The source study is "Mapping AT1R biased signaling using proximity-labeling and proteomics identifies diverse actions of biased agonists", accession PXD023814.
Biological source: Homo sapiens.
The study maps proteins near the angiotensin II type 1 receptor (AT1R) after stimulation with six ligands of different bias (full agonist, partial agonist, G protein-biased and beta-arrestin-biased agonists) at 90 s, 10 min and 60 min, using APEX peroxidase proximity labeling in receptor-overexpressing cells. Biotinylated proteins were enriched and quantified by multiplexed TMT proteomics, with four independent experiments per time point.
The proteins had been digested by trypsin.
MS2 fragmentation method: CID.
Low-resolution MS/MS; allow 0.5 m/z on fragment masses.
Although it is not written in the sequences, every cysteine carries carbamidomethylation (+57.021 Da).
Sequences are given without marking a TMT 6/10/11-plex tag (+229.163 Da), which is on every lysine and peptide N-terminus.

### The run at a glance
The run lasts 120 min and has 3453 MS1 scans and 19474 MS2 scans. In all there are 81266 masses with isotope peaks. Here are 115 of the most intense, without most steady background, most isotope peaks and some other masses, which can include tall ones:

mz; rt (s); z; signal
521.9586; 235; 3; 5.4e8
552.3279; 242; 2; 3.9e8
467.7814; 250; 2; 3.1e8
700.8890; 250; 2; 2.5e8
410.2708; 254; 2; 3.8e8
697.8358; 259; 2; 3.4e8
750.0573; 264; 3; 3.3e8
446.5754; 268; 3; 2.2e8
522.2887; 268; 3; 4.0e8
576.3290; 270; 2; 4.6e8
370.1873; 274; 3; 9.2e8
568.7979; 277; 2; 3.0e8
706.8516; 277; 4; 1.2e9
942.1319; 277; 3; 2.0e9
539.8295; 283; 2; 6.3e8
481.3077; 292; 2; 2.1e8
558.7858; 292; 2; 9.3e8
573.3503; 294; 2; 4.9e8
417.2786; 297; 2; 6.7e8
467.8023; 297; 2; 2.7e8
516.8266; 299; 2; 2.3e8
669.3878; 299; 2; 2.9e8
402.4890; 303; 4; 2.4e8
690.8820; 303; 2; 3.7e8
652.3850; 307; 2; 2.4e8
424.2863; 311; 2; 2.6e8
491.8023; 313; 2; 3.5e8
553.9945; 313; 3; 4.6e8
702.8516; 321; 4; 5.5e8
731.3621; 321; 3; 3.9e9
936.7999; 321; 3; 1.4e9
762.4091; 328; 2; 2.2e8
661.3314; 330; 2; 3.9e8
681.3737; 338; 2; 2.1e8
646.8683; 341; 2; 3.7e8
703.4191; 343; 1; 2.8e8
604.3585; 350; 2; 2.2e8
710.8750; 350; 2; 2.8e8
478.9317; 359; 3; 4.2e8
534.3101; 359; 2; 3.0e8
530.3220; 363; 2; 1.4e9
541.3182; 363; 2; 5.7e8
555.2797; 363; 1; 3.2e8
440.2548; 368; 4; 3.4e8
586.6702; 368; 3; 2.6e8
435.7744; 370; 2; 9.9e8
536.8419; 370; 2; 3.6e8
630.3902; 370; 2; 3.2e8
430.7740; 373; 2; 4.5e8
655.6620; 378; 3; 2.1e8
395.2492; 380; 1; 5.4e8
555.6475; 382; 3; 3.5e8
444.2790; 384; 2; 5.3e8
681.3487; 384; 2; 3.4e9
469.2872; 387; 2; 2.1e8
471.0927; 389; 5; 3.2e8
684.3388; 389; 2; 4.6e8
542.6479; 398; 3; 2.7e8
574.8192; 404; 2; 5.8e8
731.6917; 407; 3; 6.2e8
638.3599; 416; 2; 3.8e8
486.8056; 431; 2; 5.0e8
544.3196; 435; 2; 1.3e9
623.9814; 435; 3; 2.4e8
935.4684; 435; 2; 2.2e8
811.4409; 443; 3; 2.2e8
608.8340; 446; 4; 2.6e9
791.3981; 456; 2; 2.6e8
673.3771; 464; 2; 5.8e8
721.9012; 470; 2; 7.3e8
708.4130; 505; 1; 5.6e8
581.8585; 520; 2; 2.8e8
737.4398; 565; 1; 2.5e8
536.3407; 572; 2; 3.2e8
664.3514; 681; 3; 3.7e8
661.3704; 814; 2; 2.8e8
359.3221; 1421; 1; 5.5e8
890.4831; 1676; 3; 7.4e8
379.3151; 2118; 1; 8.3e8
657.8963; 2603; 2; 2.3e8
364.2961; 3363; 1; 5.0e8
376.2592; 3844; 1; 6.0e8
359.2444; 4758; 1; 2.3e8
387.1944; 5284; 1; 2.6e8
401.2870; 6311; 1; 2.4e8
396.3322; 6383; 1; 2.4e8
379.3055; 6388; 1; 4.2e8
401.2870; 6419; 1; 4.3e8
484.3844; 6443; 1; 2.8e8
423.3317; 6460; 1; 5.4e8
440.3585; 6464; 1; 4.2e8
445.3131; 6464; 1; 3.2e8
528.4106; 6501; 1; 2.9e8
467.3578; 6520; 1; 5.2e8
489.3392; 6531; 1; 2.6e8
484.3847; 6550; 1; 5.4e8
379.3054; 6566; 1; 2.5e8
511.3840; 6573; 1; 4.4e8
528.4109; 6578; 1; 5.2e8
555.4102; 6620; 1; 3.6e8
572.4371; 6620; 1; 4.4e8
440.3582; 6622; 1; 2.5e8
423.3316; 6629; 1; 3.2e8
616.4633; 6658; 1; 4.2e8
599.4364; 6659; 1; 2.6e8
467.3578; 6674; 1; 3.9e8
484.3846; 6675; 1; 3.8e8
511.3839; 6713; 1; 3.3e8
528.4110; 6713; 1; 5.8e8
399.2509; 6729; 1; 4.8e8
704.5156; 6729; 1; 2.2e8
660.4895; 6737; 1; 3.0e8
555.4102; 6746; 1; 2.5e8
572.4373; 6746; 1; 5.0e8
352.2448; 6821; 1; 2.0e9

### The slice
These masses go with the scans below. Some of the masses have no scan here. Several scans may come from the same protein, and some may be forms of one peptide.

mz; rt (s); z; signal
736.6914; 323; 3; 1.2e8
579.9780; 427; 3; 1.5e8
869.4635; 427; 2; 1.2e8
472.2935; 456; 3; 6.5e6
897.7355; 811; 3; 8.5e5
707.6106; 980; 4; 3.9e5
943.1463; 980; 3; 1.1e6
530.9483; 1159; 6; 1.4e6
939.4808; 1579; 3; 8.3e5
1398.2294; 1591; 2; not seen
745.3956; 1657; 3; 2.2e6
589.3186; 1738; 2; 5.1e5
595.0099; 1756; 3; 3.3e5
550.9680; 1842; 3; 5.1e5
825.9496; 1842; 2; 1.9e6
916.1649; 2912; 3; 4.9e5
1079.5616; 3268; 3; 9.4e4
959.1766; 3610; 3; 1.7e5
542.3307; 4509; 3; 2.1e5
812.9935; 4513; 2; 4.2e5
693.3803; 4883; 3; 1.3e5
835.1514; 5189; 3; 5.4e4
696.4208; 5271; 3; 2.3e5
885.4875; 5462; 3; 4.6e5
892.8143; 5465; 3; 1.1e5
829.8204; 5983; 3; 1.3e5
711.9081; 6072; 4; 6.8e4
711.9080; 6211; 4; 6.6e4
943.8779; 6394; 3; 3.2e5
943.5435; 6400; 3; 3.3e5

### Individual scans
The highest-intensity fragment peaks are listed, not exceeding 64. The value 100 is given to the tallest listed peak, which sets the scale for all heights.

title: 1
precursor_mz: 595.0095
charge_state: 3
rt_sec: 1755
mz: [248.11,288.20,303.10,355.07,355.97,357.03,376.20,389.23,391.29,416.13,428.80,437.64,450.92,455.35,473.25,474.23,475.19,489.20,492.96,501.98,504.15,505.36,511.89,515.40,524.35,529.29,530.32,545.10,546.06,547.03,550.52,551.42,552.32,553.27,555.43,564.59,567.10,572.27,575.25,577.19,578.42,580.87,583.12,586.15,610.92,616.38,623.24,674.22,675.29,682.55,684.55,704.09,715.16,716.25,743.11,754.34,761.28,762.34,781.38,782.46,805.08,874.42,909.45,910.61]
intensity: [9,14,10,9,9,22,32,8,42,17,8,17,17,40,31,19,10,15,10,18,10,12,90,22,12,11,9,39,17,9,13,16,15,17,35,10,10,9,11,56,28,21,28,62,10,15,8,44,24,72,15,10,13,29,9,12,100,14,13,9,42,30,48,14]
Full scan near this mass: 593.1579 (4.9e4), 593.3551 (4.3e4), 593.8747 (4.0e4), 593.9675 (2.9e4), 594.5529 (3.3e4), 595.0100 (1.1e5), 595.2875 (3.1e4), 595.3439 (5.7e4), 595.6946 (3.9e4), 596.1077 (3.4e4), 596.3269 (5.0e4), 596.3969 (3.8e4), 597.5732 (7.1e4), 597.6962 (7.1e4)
Matches:
- PLIEVQLSEEQIR: 0.99
Marked peaks:
288.20,y2
416.13,y3
437.64,y7²⁺
455.35,b6²⁺
511.89,b7²⁺
545.10,y4
546.06,y4 M+1
551.42,y9²⁺
553.27,b3
555.43,b8²⁺
610.92,b9-H2O²⁺
674.22,y5
675.29,y5 M+1
684.55,b10²⁺
761.28,y6
762.34,y6 M+1
781.38,b5
805.08,b12²⁺
874.42,y7
909.45,b6
910.61,b6 M+1

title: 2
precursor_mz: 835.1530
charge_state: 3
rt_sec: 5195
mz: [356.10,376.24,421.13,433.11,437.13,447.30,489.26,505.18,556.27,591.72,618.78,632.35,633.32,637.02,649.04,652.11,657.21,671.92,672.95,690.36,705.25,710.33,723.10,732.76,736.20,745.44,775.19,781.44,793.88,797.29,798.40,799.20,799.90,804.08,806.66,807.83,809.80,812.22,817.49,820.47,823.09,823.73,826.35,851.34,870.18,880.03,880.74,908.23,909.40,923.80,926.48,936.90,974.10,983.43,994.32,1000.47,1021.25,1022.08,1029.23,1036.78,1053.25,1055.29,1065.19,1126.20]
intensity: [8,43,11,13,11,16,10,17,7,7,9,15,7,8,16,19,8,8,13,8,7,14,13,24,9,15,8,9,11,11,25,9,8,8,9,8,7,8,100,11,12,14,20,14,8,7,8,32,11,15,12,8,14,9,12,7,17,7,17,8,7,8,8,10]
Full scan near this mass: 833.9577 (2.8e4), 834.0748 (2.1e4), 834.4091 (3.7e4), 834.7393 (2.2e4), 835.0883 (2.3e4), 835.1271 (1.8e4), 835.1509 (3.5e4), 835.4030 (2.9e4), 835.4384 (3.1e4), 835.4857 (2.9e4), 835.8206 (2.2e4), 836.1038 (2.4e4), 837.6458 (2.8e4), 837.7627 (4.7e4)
Matches:
- MLLLGLLQAGGSVLGQAM(+15.99)EK: 0.99
Marked peaks:
376.24,y1
505.18,y2
649.04,b11²⁺
652.11,y3
705.25,y4-H2O
723.10,y4
798.40,b14²⁺
817.49,y14²⁺
851.34,y5
870.18,b6
908.23,y6
909.40,y6 M+1
926.48,b17²⁺
983.43,b7
1021.25,y7
1022.08,y7 M+1

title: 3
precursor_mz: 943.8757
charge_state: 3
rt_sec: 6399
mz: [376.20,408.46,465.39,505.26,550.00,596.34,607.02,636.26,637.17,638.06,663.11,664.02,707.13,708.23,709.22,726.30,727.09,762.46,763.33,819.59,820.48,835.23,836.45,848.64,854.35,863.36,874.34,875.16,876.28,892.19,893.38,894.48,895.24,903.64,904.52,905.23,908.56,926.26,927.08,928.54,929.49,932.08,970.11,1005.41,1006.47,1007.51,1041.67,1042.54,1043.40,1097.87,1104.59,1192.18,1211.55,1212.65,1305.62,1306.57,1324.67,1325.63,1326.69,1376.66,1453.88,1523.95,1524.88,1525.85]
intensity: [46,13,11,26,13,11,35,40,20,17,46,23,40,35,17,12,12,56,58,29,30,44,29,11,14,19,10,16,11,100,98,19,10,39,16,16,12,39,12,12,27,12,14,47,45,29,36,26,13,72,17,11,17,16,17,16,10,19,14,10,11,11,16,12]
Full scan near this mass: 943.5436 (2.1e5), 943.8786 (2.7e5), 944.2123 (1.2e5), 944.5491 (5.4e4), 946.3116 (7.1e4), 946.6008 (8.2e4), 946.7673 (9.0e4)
Matches:
- AAAAGMLLLGLLQAGGSVLGQAMEK isolated at M+1: 0.80
Marked peaks:
376.20,y1
505.26,y2
596.34,y9²⁺
636.26,y3
637.17,y3 M+1
663.11,b12²⁺
707.13,y4
762.46,b14²⁺
819.59,b16²⁺
835.23,y5
863.36,b17²⁺
874.34,y6-H2O
892.19,y6
903.64,b18-H2O²⁺
928.54,b8
1005.41,y7
1041.67,b9
1042.54,b9 M+1
1104.59,y8
1211.55,b11
1212.65,b11 M+1
1305.62,y11
1306.57,y11 M+1
1324.67,b12
1376.66,y12
1523.95,b14

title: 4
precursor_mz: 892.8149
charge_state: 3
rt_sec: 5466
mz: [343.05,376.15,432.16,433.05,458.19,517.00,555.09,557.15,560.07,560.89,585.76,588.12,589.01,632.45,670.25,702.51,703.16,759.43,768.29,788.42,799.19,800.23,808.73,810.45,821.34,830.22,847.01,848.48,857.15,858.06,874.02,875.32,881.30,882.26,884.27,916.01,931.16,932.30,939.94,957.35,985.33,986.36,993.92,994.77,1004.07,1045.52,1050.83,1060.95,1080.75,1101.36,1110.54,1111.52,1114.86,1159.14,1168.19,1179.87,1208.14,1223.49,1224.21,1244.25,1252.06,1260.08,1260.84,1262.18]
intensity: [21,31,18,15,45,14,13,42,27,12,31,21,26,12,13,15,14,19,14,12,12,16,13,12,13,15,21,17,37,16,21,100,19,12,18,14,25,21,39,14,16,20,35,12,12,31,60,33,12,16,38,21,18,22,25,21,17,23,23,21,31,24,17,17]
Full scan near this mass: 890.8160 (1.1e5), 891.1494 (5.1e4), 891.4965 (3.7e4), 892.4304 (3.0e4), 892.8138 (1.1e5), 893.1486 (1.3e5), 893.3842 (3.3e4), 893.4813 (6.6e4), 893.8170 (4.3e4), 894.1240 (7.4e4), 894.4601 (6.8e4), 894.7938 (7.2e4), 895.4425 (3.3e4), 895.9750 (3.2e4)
Matches:
- LDVLEGENAVLLVETLEAGVEGR and a sodium ion in place of a proton (+21.982 Da), position not fixed by the fragments: 0.90
Marked peaks:
343.05,b1
458.19,b2
517.00,y5
557.15,b3
588.12,y6
670.25,b4
759.43,b12²⁺
799.19,b5
808.73,b13²⁺
830.22,y8
931.16,y9
939.94,y18²⁺
1004.07,y19²⁺
1045.52,b17²⁺
1060.95,y20²⁺
1080.75,b18²⁺
1110.54,y21²⁺
1252.06,b22²⁺

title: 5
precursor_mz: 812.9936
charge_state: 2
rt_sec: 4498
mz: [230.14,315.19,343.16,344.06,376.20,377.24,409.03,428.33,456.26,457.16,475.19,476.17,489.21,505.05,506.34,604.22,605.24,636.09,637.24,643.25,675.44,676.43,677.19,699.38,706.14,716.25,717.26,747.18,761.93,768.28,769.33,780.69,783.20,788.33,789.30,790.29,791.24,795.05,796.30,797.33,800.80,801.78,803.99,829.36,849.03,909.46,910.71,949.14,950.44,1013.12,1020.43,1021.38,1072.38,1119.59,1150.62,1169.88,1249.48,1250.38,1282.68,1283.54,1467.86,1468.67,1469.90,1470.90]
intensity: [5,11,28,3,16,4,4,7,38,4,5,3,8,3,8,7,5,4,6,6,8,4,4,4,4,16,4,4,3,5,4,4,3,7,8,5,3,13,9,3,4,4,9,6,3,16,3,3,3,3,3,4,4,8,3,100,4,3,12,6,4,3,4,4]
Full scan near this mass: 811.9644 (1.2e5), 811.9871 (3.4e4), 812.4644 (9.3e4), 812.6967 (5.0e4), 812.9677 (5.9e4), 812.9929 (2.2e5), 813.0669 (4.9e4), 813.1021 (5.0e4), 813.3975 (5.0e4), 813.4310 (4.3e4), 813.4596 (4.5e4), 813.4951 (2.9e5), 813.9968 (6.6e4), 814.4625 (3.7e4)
Matches:
- LLPGWLPLPSFR: 0.99
Marked peaks:
315.19,a1
343.16,b1
409.03,y3
428.33,a2
456.26,b2
457.16,b2 M+1
489.21,y4-NH3
699.38,y6-NH3
716.25,y6
717.26,y6 M+1
803.99,precursor-H2O²⁺
829.36,y7
909.46,b6
1119.59,b8
1282.68,y11
1283.54,y11 M+1

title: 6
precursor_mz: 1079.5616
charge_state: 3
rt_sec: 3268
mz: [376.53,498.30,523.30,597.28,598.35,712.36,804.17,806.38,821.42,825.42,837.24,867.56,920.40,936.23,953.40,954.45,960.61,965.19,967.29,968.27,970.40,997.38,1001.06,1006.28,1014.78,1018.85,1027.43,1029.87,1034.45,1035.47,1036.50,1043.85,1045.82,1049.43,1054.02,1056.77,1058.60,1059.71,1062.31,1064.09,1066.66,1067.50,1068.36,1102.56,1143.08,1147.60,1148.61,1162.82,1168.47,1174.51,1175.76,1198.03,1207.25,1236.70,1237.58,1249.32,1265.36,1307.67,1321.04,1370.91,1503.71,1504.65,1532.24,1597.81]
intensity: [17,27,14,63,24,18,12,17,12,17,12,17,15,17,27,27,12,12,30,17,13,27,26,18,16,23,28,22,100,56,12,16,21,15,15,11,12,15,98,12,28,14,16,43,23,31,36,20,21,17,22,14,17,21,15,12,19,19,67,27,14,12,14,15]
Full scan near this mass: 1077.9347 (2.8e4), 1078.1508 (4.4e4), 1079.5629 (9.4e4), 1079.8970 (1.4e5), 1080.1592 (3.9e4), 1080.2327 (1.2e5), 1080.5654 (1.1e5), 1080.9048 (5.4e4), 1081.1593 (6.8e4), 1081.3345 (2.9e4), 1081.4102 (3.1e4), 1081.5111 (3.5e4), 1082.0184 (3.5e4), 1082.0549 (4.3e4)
Matches:
- VSSSSELDLPSGDHCEAGLLQLDVPLLR: 0.99
Marked peaks:
498.30,y4
597.28,y5
598.35,y5 M+1
712.36,y6
806.38,b6
825.42,y7
867.56,y15²⁺
953.40,y8 or y17²⁺
970.40,y27³⁺
997.38,y18²⁺
1001.06,b17²⁺
1029.87,b18²⁺
1034.45,b8
1035.47,b8 M+1
1045.82,y19²⁺
1066.66,y9
1067.50,y9 M+1
1102.56,y20²⁺
1147.60,b9
1236.70,y11
1237.58,y11 M+1
1307.67,y12
1321.04,b23²⁺
1503.71,b13
1504.65,b13 M+1
1532.24,b27²⁺

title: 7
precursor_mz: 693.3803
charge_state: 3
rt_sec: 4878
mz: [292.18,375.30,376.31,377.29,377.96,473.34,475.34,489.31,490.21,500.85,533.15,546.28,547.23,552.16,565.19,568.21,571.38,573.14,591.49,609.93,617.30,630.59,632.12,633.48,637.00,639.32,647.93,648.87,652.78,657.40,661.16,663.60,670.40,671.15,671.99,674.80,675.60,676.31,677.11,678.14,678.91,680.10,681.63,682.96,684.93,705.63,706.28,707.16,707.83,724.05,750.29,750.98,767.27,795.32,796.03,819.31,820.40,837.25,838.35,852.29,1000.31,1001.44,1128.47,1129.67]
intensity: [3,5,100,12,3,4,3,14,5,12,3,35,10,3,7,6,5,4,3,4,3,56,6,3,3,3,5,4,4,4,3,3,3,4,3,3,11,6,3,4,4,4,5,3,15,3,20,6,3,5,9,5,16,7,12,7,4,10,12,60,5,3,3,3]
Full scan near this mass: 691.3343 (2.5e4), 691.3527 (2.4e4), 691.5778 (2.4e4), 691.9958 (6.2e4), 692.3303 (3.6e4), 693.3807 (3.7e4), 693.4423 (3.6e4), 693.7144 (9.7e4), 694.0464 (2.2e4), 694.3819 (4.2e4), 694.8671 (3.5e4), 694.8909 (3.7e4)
Matches:
- MSYLLYQMLCGIK: 0.99
Marked peaks:
376.31,y1
377.29,y1 M+1
489.31,y2
490.21,y2 M+1
500.85,b6²⁺
546.28,y3
547.23,y3 M+1
630.59,b8²⁺
706.28,y4
707.16,y4 M+1
767.27,b10²⁺
837.25,b5
852.29,b12²⁺
1000.31,b6
1001.44,b6 M+1
1128.47,b7

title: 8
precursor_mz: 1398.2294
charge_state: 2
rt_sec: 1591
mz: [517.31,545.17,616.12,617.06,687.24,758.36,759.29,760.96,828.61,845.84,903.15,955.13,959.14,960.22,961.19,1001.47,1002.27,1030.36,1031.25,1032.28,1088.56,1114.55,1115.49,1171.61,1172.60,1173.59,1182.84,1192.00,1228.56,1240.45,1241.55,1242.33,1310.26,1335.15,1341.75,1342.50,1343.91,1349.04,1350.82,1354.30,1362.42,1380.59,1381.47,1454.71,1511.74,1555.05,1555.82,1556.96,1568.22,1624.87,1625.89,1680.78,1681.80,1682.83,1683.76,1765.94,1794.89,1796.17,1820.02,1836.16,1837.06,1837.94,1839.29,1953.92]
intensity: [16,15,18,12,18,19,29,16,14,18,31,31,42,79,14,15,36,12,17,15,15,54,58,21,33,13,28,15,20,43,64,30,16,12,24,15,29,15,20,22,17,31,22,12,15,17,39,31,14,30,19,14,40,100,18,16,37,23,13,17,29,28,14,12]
Matches:
- DSLAAASGVLGGPQ(+0.98)TPLAPEEETQAR: 0.90
Marked peaks:
517.31,a3
545.17,b3
616.12,b4
687.24,b5
758.36,b6
1001.47,b9
1030.36,y9
1114.55,b10
1171.61,b11
1182.84,y24²⁺
1228.56,b12
1240.45,y11
1341.75,y12
1454.71,b14
1555.82,b15
1556.96,b15 M+1
1624.87,y15
1625.89,y15 M+1
1681.80,y16
1765.94,b17
1794.89,y17
1820.02,b18-NH3
1837.06,b18
1837.94,b18 M+1

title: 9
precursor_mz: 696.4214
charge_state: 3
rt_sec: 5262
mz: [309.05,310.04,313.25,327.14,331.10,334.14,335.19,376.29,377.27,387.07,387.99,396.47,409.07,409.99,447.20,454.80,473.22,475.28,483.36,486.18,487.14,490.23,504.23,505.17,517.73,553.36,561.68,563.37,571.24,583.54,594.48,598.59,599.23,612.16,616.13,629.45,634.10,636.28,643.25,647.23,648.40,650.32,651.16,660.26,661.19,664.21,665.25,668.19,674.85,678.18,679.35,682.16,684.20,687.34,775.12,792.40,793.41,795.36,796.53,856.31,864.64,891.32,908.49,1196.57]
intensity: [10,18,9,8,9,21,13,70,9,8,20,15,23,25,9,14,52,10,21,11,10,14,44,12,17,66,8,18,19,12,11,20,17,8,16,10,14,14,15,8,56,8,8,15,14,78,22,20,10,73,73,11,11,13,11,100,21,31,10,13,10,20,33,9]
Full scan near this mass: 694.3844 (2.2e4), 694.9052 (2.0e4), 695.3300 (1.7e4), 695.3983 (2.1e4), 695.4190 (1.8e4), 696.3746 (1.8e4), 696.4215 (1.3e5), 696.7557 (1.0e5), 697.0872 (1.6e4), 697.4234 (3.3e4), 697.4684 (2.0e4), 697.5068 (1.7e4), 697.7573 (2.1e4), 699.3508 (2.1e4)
Matches:
- LLLLLLGCAVQCQK: 0.99
Marked peaks:
376.29,y1
377.27,y1 M+1
483.36,b7²⁺
486.18,y2-H2O
504.23,y2
505.17,y2 M+1
561.68,y7²⁺
563.37,b8²⁺
647.23,y3-NH3 or y9²⁺
648.40,b10²⁺
664.21,y3
665.25,y3 M+1
792.40,y4 or b12²⁺
795.36,b5
796.53,b5 M+1
856.31,b13²⁺
891.32,y5
908.49,b6
1196.57,b9

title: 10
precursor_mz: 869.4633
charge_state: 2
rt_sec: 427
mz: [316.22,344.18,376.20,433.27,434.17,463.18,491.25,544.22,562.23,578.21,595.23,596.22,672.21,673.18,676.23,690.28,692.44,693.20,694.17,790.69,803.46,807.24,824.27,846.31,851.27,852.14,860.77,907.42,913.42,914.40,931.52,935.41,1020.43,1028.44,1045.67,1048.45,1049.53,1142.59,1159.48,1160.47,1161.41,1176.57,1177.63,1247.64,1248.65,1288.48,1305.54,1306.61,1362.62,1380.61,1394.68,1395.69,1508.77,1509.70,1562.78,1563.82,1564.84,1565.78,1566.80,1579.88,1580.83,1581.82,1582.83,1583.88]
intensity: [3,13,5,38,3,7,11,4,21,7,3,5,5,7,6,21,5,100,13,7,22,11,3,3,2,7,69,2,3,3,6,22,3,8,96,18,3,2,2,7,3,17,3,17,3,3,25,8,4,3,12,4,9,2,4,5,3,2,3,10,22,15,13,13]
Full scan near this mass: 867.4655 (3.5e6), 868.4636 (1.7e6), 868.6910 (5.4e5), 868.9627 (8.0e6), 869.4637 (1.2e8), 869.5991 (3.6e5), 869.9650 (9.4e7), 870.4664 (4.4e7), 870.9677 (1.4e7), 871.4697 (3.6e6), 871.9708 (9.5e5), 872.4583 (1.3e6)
Matches:
- NFSDNQLQEGK: 0.99
Marked peaks:
316.22,a1
344.18,b1
376.20,y1
433.27,y2
434.17,y2 M+1
463.18,a2
491.25,b2
544.22,y3-H2O
562.23,y3
578.21,b3
676.23,b4-NH3
690.28,y4
693.20,b4
694.17,b4 M+1
803.46,y5
807.24,b5
860.77,precursor-H2O²⁺
907.42,a6
913.42,y6-H2O
931.52,y6
935.41,b6
1020.43,a7
1028.44,y7-NH3
1045.67,y7
1048.45,b7
1049.53,b7 M+1
1142.59,y8-H2O
1159.48,b8-NH3
1160.47,y8
1161.41,y8 M+1
1176.57,b8
1177.63,b8 M+1
1247.64,y9
1248.65,y9 M+1
1288.48,b9-NH3
1305.54,b9
1306.61,b9 M+1
1362.62,b10
1394.68,y10
1395.69,y10 M+1

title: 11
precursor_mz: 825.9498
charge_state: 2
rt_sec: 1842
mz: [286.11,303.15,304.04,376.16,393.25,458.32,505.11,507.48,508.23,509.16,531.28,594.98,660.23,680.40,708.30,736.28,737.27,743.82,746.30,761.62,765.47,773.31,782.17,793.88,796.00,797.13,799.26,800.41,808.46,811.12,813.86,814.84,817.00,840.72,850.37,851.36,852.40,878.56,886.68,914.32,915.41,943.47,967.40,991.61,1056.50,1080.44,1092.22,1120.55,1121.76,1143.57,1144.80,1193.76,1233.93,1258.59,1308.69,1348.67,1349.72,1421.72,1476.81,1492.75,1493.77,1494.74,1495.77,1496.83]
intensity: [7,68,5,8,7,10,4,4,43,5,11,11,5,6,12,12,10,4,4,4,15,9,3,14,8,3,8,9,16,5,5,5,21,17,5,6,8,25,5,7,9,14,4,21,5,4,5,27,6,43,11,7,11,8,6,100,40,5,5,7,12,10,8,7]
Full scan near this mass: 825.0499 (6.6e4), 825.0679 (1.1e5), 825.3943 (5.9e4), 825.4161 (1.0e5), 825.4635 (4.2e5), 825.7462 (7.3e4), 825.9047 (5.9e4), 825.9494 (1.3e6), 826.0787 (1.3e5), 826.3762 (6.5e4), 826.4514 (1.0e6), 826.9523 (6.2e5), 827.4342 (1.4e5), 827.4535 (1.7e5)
Matches:
- YDSLGLLELDQR: 0.99
Marked peaks:
286.11,y2-NH3
303.15,y2
393.25,b1
508.23,b2
509.16,b2 M+1
531.28,y4
660.23,y5
680.40,a4
708.30,b4
765.47,b5
773.31,y6
817.00,precursor-H2O²⁺
850.37,a6
878.56,b6
943.47,y8
991.61,b7
1056.50,y9
1120.55,b8
1143.57,y10
1258.59,y11
1348.67,b10
1349.72,b10 M+1
1476.81,b11

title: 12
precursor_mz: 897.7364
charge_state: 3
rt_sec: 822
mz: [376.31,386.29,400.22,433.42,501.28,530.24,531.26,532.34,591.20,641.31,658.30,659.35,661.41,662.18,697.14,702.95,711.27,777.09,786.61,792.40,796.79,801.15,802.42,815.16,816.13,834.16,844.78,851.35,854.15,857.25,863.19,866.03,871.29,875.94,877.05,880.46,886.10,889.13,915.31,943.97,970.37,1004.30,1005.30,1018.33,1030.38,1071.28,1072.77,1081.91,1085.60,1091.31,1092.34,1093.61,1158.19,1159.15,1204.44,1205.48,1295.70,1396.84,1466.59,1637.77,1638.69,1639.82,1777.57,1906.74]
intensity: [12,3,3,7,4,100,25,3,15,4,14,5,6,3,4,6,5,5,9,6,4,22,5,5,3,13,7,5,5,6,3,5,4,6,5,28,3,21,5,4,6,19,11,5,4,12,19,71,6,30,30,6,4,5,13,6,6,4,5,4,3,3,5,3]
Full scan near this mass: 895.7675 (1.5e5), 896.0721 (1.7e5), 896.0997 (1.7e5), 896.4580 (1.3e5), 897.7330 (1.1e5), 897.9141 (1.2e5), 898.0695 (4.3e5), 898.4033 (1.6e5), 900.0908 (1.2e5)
Matches:
- CCFCFSPGGEDTEEQQPGK: 0.99
Marked peaks:
376.31,y1
530.24,y3
531.26,y3 M+1
641.31,y4-NH3
658.30,y4
659.35,y4 M+1
697.14,b3
801.15,y13²⁺
844.78,y14²⁺
857.25,b4
889.13,b13²⁺
915.31,y6
1004.30,b5
1005.30,b5 M+1
1071.28,y17²⁺
1072.77,b16-H2O²⁺ or b16-NH3²⁺
1081.91,b16²⁺
1091.31,b6

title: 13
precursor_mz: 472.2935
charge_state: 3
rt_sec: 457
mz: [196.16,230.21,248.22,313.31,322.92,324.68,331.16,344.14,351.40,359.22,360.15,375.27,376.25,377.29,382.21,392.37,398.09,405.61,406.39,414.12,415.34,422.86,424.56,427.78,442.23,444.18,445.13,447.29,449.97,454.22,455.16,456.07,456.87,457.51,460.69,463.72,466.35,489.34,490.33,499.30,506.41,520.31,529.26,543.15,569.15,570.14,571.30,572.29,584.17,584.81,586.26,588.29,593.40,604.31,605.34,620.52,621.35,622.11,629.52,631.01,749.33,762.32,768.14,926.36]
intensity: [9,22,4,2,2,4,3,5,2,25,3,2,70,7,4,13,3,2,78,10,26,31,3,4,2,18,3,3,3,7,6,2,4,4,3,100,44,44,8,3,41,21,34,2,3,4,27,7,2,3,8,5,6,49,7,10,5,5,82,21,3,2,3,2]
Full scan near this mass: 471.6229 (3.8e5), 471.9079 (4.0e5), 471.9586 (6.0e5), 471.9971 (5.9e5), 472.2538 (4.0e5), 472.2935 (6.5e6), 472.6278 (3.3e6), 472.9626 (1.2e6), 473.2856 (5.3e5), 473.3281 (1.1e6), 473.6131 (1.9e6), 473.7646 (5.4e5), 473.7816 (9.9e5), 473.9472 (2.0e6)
Matches:
- TASATPAPLK: 0.50
Marked peaks:
359.22,y1-NH3
360.15,y1-NH3 M+1
376.25,y1
377.29,y1 M+1
406.39,b7-H2O²⁺
415.34,b7²⁺
463.72,b8²⁺ or y7²⁺
466.35,precursor-H2O³⁺
489.34,y2 or b3
520.31,b9²⁺
586.26,y3

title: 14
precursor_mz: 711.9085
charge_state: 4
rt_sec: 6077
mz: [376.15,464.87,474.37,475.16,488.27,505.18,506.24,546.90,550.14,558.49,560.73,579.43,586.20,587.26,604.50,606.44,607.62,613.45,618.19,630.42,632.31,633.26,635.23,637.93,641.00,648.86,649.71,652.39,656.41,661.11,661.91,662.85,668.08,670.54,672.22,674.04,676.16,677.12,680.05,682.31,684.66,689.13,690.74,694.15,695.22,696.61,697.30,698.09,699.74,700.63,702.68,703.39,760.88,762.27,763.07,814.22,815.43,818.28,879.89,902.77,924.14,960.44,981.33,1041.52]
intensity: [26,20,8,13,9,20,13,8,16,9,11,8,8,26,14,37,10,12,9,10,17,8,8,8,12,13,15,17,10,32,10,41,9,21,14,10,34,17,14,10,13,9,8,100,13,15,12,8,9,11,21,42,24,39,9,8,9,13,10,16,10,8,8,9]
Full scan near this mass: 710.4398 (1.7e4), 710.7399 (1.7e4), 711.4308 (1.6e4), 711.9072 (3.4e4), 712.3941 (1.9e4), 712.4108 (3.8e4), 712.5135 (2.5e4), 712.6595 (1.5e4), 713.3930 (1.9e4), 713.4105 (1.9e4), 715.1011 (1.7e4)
Compared with scan 2, the neutral mass is about 341.17 Da heavier. Shared peaks include that scan's y1, y2 and y3.
Matches:
- AAAAGMLLLGLLQAGGSVLGQAM(+15.99)EK: 0.99
Marked peaks:
376.15,y1
488.27,y2-NH3
505.18,y2
606.44,b11²⁺
635.23,y3-NH3
652.39,y3
662.85,b12²⁺
760.88,y13²⁺
762.27,b14²⁺
815.43,b7
902.77,y16²⁺
1041.52,b9

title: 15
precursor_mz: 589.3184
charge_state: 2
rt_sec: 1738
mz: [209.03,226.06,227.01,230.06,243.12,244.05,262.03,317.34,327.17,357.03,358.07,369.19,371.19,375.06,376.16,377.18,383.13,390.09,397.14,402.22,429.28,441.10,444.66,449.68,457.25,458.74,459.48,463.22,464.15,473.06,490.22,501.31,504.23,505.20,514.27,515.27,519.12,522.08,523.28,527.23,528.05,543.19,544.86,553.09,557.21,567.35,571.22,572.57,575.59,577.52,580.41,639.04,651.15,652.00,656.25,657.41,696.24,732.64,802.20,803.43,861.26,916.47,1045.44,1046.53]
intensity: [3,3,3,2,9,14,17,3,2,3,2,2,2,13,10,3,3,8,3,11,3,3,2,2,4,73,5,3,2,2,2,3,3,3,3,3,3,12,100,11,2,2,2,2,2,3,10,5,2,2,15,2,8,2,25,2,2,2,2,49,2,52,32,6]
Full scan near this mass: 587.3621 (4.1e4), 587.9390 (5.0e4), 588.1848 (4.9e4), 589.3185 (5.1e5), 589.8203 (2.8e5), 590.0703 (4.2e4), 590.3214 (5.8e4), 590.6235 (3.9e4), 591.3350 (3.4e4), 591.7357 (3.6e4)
Matches:
- SPIEFLEN: 0.99
Marked peaks:
244.05,y2-H2O
262.03,y2
357.03,y3-H2O
375.06,y3
397.14,b2-NH3
504.23,y4-H2O
505.20,y4-NH3
522.08,y4
527.23,b3
528.05,b3 M+1
580.41,precursor-H2O²⁺
651.15,y5
652.00,y5 M+1
656.25,b4
657.41,b4 M+1
803.43,b5
916.47,b6
1045.44,b7
1046.53,b7 M+1

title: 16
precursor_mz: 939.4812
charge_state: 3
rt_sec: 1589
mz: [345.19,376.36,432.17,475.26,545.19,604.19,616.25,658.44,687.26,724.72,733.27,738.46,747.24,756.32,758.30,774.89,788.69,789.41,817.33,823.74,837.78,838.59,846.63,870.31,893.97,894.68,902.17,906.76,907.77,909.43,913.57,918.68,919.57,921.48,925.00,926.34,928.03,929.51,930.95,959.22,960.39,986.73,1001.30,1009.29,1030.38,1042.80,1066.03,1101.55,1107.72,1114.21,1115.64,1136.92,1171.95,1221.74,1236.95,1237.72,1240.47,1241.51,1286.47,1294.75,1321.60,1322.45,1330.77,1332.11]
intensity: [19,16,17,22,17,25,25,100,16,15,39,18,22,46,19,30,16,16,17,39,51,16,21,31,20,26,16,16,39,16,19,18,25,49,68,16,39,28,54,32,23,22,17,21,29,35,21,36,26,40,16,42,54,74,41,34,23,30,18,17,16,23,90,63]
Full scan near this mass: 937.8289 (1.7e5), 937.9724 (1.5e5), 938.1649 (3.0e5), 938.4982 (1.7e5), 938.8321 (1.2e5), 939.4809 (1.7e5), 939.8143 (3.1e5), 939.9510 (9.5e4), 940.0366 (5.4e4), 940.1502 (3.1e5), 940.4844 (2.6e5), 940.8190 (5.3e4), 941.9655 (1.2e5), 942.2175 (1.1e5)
Matches: not identified

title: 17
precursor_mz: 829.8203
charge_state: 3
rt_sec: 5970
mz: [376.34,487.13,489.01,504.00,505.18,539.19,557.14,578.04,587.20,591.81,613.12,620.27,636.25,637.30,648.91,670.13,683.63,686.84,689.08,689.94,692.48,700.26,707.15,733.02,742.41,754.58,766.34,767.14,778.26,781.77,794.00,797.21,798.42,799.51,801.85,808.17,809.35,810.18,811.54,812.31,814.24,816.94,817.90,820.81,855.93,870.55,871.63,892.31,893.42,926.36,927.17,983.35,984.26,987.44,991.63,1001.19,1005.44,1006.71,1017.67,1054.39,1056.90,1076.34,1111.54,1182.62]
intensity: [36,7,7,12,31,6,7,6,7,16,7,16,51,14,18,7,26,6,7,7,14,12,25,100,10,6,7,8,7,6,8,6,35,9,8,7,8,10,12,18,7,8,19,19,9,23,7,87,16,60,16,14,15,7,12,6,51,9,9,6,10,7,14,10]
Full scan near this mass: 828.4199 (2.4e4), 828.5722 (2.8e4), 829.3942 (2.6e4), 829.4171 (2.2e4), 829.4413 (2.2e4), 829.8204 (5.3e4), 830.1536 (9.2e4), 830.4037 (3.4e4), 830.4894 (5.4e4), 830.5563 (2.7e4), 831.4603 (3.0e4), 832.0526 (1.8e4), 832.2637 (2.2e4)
Relative to scan 2, the neutral mass is about 16.00 Da lighter. The peaks in common include scan 2's b6, b11²⁺, b14²⁺, b17²⁺, y1 and y2. Shifted by that mass, divided by the ion's charge: that scan's y3 to 636.25, y4 to 707.15, y6 to 892.31, y7 to 1005.44, y14²⁺ to 809.35.
Matches:
- MLLLGLLQAGGSVLGQAMEK: 0.99
Marked peaks:
376.34,y1
487.13,y2-H2O
505.18,y2
587.20,b3
620.27,b10²⁺
636.25,y3
637.30,y3 M+1
648.91,b11²⁺
692.48,b12²⁺
700.26,b4
707.15,y4
733.02,b13-H2O²⁺
742.41,b13²⁺
798.42,b14²⁺
809.35,y14²⁺
817.90,b15-H2O²⁺
870.55,b6
871.63,b6 M+1
892.31,y6
893.42,y6 M+1
926.36,b17²⁺
987.44,y7-H2O
1005.44,y7
1056.90,b19²⁺
1111.54,b8
1182.62,b9

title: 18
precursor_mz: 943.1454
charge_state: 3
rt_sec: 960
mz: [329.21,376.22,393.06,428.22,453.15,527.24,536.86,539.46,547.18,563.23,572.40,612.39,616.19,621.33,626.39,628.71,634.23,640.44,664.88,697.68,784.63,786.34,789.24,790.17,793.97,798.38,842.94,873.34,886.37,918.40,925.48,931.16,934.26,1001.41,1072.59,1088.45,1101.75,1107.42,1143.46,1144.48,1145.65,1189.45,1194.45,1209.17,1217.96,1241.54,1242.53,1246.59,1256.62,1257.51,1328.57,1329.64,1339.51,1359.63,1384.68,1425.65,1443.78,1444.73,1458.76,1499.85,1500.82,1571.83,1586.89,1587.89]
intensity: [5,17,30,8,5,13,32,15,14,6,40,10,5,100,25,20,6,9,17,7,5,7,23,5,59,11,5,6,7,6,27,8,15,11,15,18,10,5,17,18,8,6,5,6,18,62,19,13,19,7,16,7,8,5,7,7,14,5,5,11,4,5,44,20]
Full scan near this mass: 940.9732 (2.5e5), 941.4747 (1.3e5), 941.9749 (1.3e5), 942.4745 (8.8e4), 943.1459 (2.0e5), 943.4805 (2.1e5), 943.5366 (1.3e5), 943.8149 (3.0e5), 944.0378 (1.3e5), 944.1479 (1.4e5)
Matches:
- YPPSQAQAALQDSPPEEYSYK: 0.99
Marked peaks:
376.22,y1
393.06,b1
536.86,b8²⁺
539.46,y2
572.40,b9²⁺
621.33,y8²⁺
626.39,y3
628.71,b10²⁺
664.88,y9²⁺
786.34,y11²⁺
789.24,y4
790.17,y4 M+1
793.97,b13²⁺
873.34,b6
918.40,y5
1001.41,b7
1072.59,b8
1101.75,b18²⁺
1143.46,b9
1144.48,y7
1145.65,y7 M+1
1209.17,y20-H2O²⁺
1217.96,y20²⁺ or b20-H2O²⁺
1241.54,y8
1242.53,y8 M+1
1256.62,b10
1257.51,b10 M+1
1328.57,y9
1329.64,y9 M+1
1384.68,b11
1425.65,y10-H2O
1443.78,y10
1444.73,y10 M+1
1499.85,b12
1500.82,b12 M+1
1571.83,y11
1586.89,b13
1587.89,b13 M+1

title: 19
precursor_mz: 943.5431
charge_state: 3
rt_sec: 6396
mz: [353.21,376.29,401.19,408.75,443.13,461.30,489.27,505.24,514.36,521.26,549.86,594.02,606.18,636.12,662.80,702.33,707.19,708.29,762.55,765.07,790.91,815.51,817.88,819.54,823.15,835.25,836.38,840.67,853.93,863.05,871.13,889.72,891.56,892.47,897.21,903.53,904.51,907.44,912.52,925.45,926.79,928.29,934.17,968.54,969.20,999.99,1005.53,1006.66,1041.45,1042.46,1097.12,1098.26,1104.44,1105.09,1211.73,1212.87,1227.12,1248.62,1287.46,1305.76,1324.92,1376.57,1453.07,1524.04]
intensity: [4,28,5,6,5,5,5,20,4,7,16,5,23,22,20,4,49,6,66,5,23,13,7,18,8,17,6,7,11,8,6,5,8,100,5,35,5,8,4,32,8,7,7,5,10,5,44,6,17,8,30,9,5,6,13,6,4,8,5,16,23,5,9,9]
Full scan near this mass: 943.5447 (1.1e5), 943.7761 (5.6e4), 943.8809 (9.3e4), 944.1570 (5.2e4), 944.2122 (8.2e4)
Compared with scan 14, the neutral mass is about 16.00 Da lighter. Shared peaks include that scan's b7, b9, b12²⁺, b14²⁺, y1 and y2. Moved by the same mass: scan 14's y3 to 636.12.
Matches:
- AAAAGMLLLGLLQAGGSVLGQAMEK: 0.99
Marked peaks:
376.29,y1
443.13,b3
505.24,y2
514.36,b4
549.86,b10²⁺
636.12,y3
662.80,b12²⁺
702.33,b6
707.19,y4
708.29,y4 M+1
762.55,b14²⁺
790.91,b15²⁺
815.51,b7
819.54,b16²⁺
835.25,y5
836.38,y5 M+1
853.93,b17-H2O²⁺
863.05,b17²⁺
892.47,y6
903.53,b18-H2O²⁺
912.52,b18²⁺
969.20,b19²⁺
1005.53,y7
1006.66,y7 M+1
1041.45,b9
1042.46,b9 M+1
1097.12,b22²⁺
1104.44,y8
1211.73,b11
1212.87,b11 M+1
1227.12,b24²⁺
1248.62,y10
1305.76,y11
1324.92,b12
1376.57,y12
1453.07,b13
1524.04,b14

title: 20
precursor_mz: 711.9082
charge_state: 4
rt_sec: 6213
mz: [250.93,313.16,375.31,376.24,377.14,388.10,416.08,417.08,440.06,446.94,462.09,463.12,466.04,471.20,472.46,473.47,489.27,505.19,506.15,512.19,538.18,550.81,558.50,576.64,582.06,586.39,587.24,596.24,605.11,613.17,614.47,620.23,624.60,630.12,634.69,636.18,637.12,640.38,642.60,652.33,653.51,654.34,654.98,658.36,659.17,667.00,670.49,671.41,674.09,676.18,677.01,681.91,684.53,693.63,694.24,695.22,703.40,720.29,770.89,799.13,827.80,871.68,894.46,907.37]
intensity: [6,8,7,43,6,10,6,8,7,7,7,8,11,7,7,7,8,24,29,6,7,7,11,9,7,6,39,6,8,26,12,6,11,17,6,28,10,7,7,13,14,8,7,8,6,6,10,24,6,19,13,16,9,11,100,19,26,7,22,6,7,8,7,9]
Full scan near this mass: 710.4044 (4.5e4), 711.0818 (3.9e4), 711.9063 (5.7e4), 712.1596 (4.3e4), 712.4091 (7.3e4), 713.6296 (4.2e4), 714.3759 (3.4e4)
Compared with scan 19, this peptide measures about 16.00 Da heavier. Recurring here: that scan's y1, y2 and y3. Moved by the same mass, divided by the ion's charge: scan 19's b14²⁺ to 770.89.
Matches:
- AAAAGM(+15.99)LLLGLLQAGGSVLGQAMEK: 0.90
Marked peaks:
376.24,y1
377.14,y1 M+1
505.19,y2
636.18,y3
637.12,y3 M+1
653.51,y11²⁺
770.89,b14²⁺
894.46,y16²⁺

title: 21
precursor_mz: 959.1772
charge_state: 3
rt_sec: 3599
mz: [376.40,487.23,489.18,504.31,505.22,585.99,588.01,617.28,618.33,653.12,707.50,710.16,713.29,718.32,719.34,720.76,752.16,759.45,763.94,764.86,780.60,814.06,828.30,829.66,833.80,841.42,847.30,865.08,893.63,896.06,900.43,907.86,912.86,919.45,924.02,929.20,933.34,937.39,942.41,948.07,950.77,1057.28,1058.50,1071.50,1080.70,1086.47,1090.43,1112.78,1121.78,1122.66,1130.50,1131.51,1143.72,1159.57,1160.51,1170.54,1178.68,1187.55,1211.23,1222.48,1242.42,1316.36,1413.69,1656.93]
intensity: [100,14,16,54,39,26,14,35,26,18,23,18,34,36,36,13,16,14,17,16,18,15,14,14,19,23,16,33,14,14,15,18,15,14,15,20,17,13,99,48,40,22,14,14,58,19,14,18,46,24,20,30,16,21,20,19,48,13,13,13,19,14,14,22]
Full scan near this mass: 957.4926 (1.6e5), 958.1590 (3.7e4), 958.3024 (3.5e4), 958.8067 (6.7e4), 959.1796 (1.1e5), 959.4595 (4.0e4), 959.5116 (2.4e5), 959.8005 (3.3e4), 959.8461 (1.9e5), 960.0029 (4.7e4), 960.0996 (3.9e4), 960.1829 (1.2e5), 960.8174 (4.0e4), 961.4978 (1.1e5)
Matches:
- IQQLESELQDLEMENQTLQK: 0.90
Marked peaks:
376.40,y1
487.23,y2-NH3
504.31,y2
617.28,y3
707.50,b10²⁺
718.32,y4
763.94,b11²⁺
828.30,b12²⁺ or y5-H2O
841.42,b5
900.43,a6
1071.50,y7-H2O
1170.54,b8
1413.69,b10

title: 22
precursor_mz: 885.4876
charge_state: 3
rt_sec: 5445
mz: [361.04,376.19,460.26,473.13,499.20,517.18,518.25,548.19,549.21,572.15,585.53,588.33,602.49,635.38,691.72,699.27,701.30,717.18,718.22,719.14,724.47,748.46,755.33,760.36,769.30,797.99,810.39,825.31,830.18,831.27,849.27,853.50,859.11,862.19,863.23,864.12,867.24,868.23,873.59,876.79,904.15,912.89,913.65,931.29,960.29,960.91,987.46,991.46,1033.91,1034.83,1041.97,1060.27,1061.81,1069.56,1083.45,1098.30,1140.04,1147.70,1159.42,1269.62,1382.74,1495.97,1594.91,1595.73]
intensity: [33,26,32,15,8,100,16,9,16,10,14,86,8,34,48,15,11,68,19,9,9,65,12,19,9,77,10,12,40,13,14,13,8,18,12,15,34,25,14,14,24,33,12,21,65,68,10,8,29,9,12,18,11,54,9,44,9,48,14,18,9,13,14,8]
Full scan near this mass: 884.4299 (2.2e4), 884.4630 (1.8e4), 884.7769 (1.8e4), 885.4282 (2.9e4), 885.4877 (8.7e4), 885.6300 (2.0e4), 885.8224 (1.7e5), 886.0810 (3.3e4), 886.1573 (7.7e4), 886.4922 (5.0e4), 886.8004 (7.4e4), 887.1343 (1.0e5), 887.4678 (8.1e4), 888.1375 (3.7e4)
Relative to scan 4, the neutral mass is about 21.98 Da lighter. Recurring here: that scan's y5, y6, y8 and y9. Shifted by that mass, divided by the ion's charge: scan 4's b12²⁺ to 748.46, b13²⁺ to 797.99, b18²⁺ to 1069.56.
Matches:
- LDVLEGENAVLLVETLEAGVEGR: 0.99
Marked peaks:
361.04,y3
460.26,y4
499.20,y5-H2O
517.18,y5
518.25,y5 M+1
588.33,y6
635.38,b10²⁺
691.72,b11²⁺
699.27,y7-H2O
717.18,y7
718.22,y7 M+1
748.46,b12²⁺
769.30,y15-H2O²⁺
797.99,b13²⁺
830.18,y8
831.27,y8 M+1
853.50,b14-H2O²⁺
904.15,b15-H2O²⁺
912.89,b15²⁺
931.29,y9
960.29,b16-H2O²⁺
1033.91,b17²⁺
1060.27,y10
1069.56,b18²⁺
1098.30,b19²⁺
1147.70,b20²⁺
1159.42,y11
1269.62,b10
1382.74,b11
1594.91,b13
1595.73,b13 M+1

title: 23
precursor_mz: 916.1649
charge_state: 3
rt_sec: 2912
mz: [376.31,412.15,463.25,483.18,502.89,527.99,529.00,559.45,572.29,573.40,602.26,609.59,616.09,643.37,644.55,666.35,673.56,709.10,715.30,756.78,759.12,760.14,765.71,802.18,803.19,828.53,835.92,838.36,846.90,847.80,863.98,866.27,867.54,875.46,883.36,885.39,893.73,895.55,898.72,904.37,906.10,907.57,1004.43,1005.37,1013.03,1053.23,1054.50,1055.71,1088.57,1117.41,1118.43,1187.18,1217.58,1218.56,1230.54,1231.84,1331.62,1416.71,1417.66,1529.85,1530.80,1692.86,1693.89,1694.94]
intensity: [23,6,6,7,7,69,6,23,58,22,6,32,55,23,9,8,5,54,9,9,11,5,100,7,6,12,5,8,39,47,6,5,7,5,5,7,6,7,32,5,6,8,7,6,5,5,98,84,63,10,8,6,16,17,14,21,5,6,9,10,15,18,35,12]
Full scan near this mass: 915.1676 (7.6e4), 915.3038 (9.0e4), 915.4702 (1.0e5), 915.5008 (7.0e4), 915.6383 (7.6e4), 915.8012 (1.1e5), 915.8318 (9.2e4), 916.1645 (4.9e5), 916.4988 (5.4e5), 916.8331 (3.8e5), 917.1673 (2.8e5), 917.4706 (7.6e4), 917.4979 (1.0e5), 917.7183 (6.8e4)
Matches:
- DGTVLCELIN(+0.98)ALYPEGQAPVK: 0.95
Marked peaks:
376.31,y1
527.99,y8²⁺
559.45,b8²⁺
572.29,y3
573.40,y3 M+1
602.26,b4
609.59,y9²⁺
643.37,y4
644.55,y4 M+1
666.35,y10²⁺
673.56,b10²⁺
709.10,b11²⁺
715.30,b5
756.78,b12-H2O²⁺ or b12-NH3²⁺
759.12,y12²⁺
765.71,b12²⁺
828.53,y6
846.90,b13²⁺
875.46,b6
895.55,b14²⁺
1004.43,b7
1005.37,b7 M+1
1054.50,y8
1117.41,b8
1118.43,b8 M+1
1217.58,y9
1230.54,b9
1416.71,b11
1529.85,b12
1692.86,b13

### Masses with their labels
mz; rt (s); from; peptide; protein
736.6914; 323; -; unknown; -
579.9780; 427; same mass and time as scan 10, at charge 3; NFSDNQLQEGK; TAGLN2
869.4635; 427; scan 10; NFSDNQLQEGK; TAGLN2
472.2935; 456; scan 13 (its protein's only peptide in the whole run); TASATPAPLK (uncertain); TET1, if the peptide is right (rests on one peptide)
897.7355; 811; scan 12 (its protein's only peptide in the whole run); CCFCFSPGGEDTEEQQPGK; SERINC5 (rests on one peptide)
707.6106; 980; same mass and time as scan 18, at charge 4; YPPSQAQAALQDSPPEEYSYK; FLVCR1
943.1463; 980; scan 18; YPPSQAQAALQDSPPEEYSYK; FLVCR1
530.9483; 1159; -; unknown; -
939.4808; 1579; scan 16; unknown; -
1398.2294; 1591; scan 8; DSLAAASGVLGGPQ(+0.98)TPLAPEEETQAR; FLVCR1
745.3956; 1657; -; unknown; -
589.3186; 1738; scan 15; SPIEFLEN; CYP51A1
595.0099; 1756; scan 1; PLIEVQLSEEQIR; MYO18A
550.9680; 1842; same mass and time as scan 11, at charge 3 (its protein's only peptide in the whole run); YDSLGLLELDQR; AKT2 (rests on one peptide)
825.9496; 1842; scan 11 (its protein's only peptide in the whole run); YDSLGLLELDQR; AKT2 (rests on one peptide)
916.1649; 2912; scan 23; DGTVLCELIN(+0.98)ALYPEGQAPVK; TAGLN2
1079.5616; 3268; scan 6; VSSSSELDLPSGDHCEAGLLQLDVPLLR; MYO18A
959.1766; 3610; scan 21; IQQLESELQDLEMENQTLQK; CCDC88A
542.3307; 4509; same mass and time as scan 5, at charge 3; LLPGWLPLPSFR; CYP51A1
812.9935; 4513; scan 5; LLPGWLPLPSFR; CYP51A1
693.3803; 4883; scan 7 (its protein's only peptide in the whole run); MSYLLYQMLCGIK; MAPK9 (or a close relative) (rests on one peptide)
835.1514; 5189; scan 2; MLLLGLLQAGGSVLGQAM(+15.99)EK; CYP51A1
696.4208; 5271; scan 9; LLLLLLGCAVQCQK; CCDC88A
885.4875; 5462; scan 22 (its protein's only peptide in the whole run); LDVLEGENAVLLVETLEAGVEGR; OBSL1 (rests on one peptide)
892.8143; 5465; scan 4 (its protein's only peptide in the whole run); LDVLEGENAVLLVETLEAGVEGR + a sodium ion in place of a proton (+21.982 Da) (site open); OBSL1 (rests on one peptide)
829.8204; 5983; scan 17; MLLLGLLQAGGSVLGQAMEK; CYP51A1
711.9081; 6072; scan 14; AAAAGMLLLGLLQAGGSVLGQAM(+15.99)EK; CYP51A1
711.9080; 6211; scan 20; AAAAGM(+15.99)LLLGLLQAGGSVLGQAMEK; CYP51A1
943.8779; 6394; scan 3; AAAAGMLLLGLLQAGGSVLGQAMEK isolated at M+1 (uncertain); CYP51A1, if the peptide is right
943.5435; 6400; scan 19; AAAAGMLLLGLLQAGGSVLGQAMEK; CYP51A1

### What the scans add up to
- Scans 1 and 6: 2 peptides of Unconventional myosin-XVIIIa (MYO18A, Q92614). These scans cover residues 1066-1093 and 1245-1257 of its 2054 residues.
- Scans 2, 5, 14, 15, 17, 19 and 20: 4 peptides of Lanosterol 14-alpha demethylase (CYP51A1, Q16850). These scans cover residues 2-26, 86-93 and 246-257 of its 509 residues. Scan 3 may belong here too.
- Scans 8 and 18: 2 peptides of Choline/ethanolamine transporter FLVCR1 (FLVCR1, Q9Y5Y0). These scans cover residues 55-80 and 302-322 of its 555 residues.
- Scans 9 and 21: 2 peptides of Girdin (CCDC88A, Q3V6T2). These scans cover residues 124-137 and 779-798 of its 1871 residues.
- Scans 10 and 23: 2 peptides of Transgelin-2 (TAGLN2, P37802). These scans cover residues 58-78 and 161-171 of its 199 residues.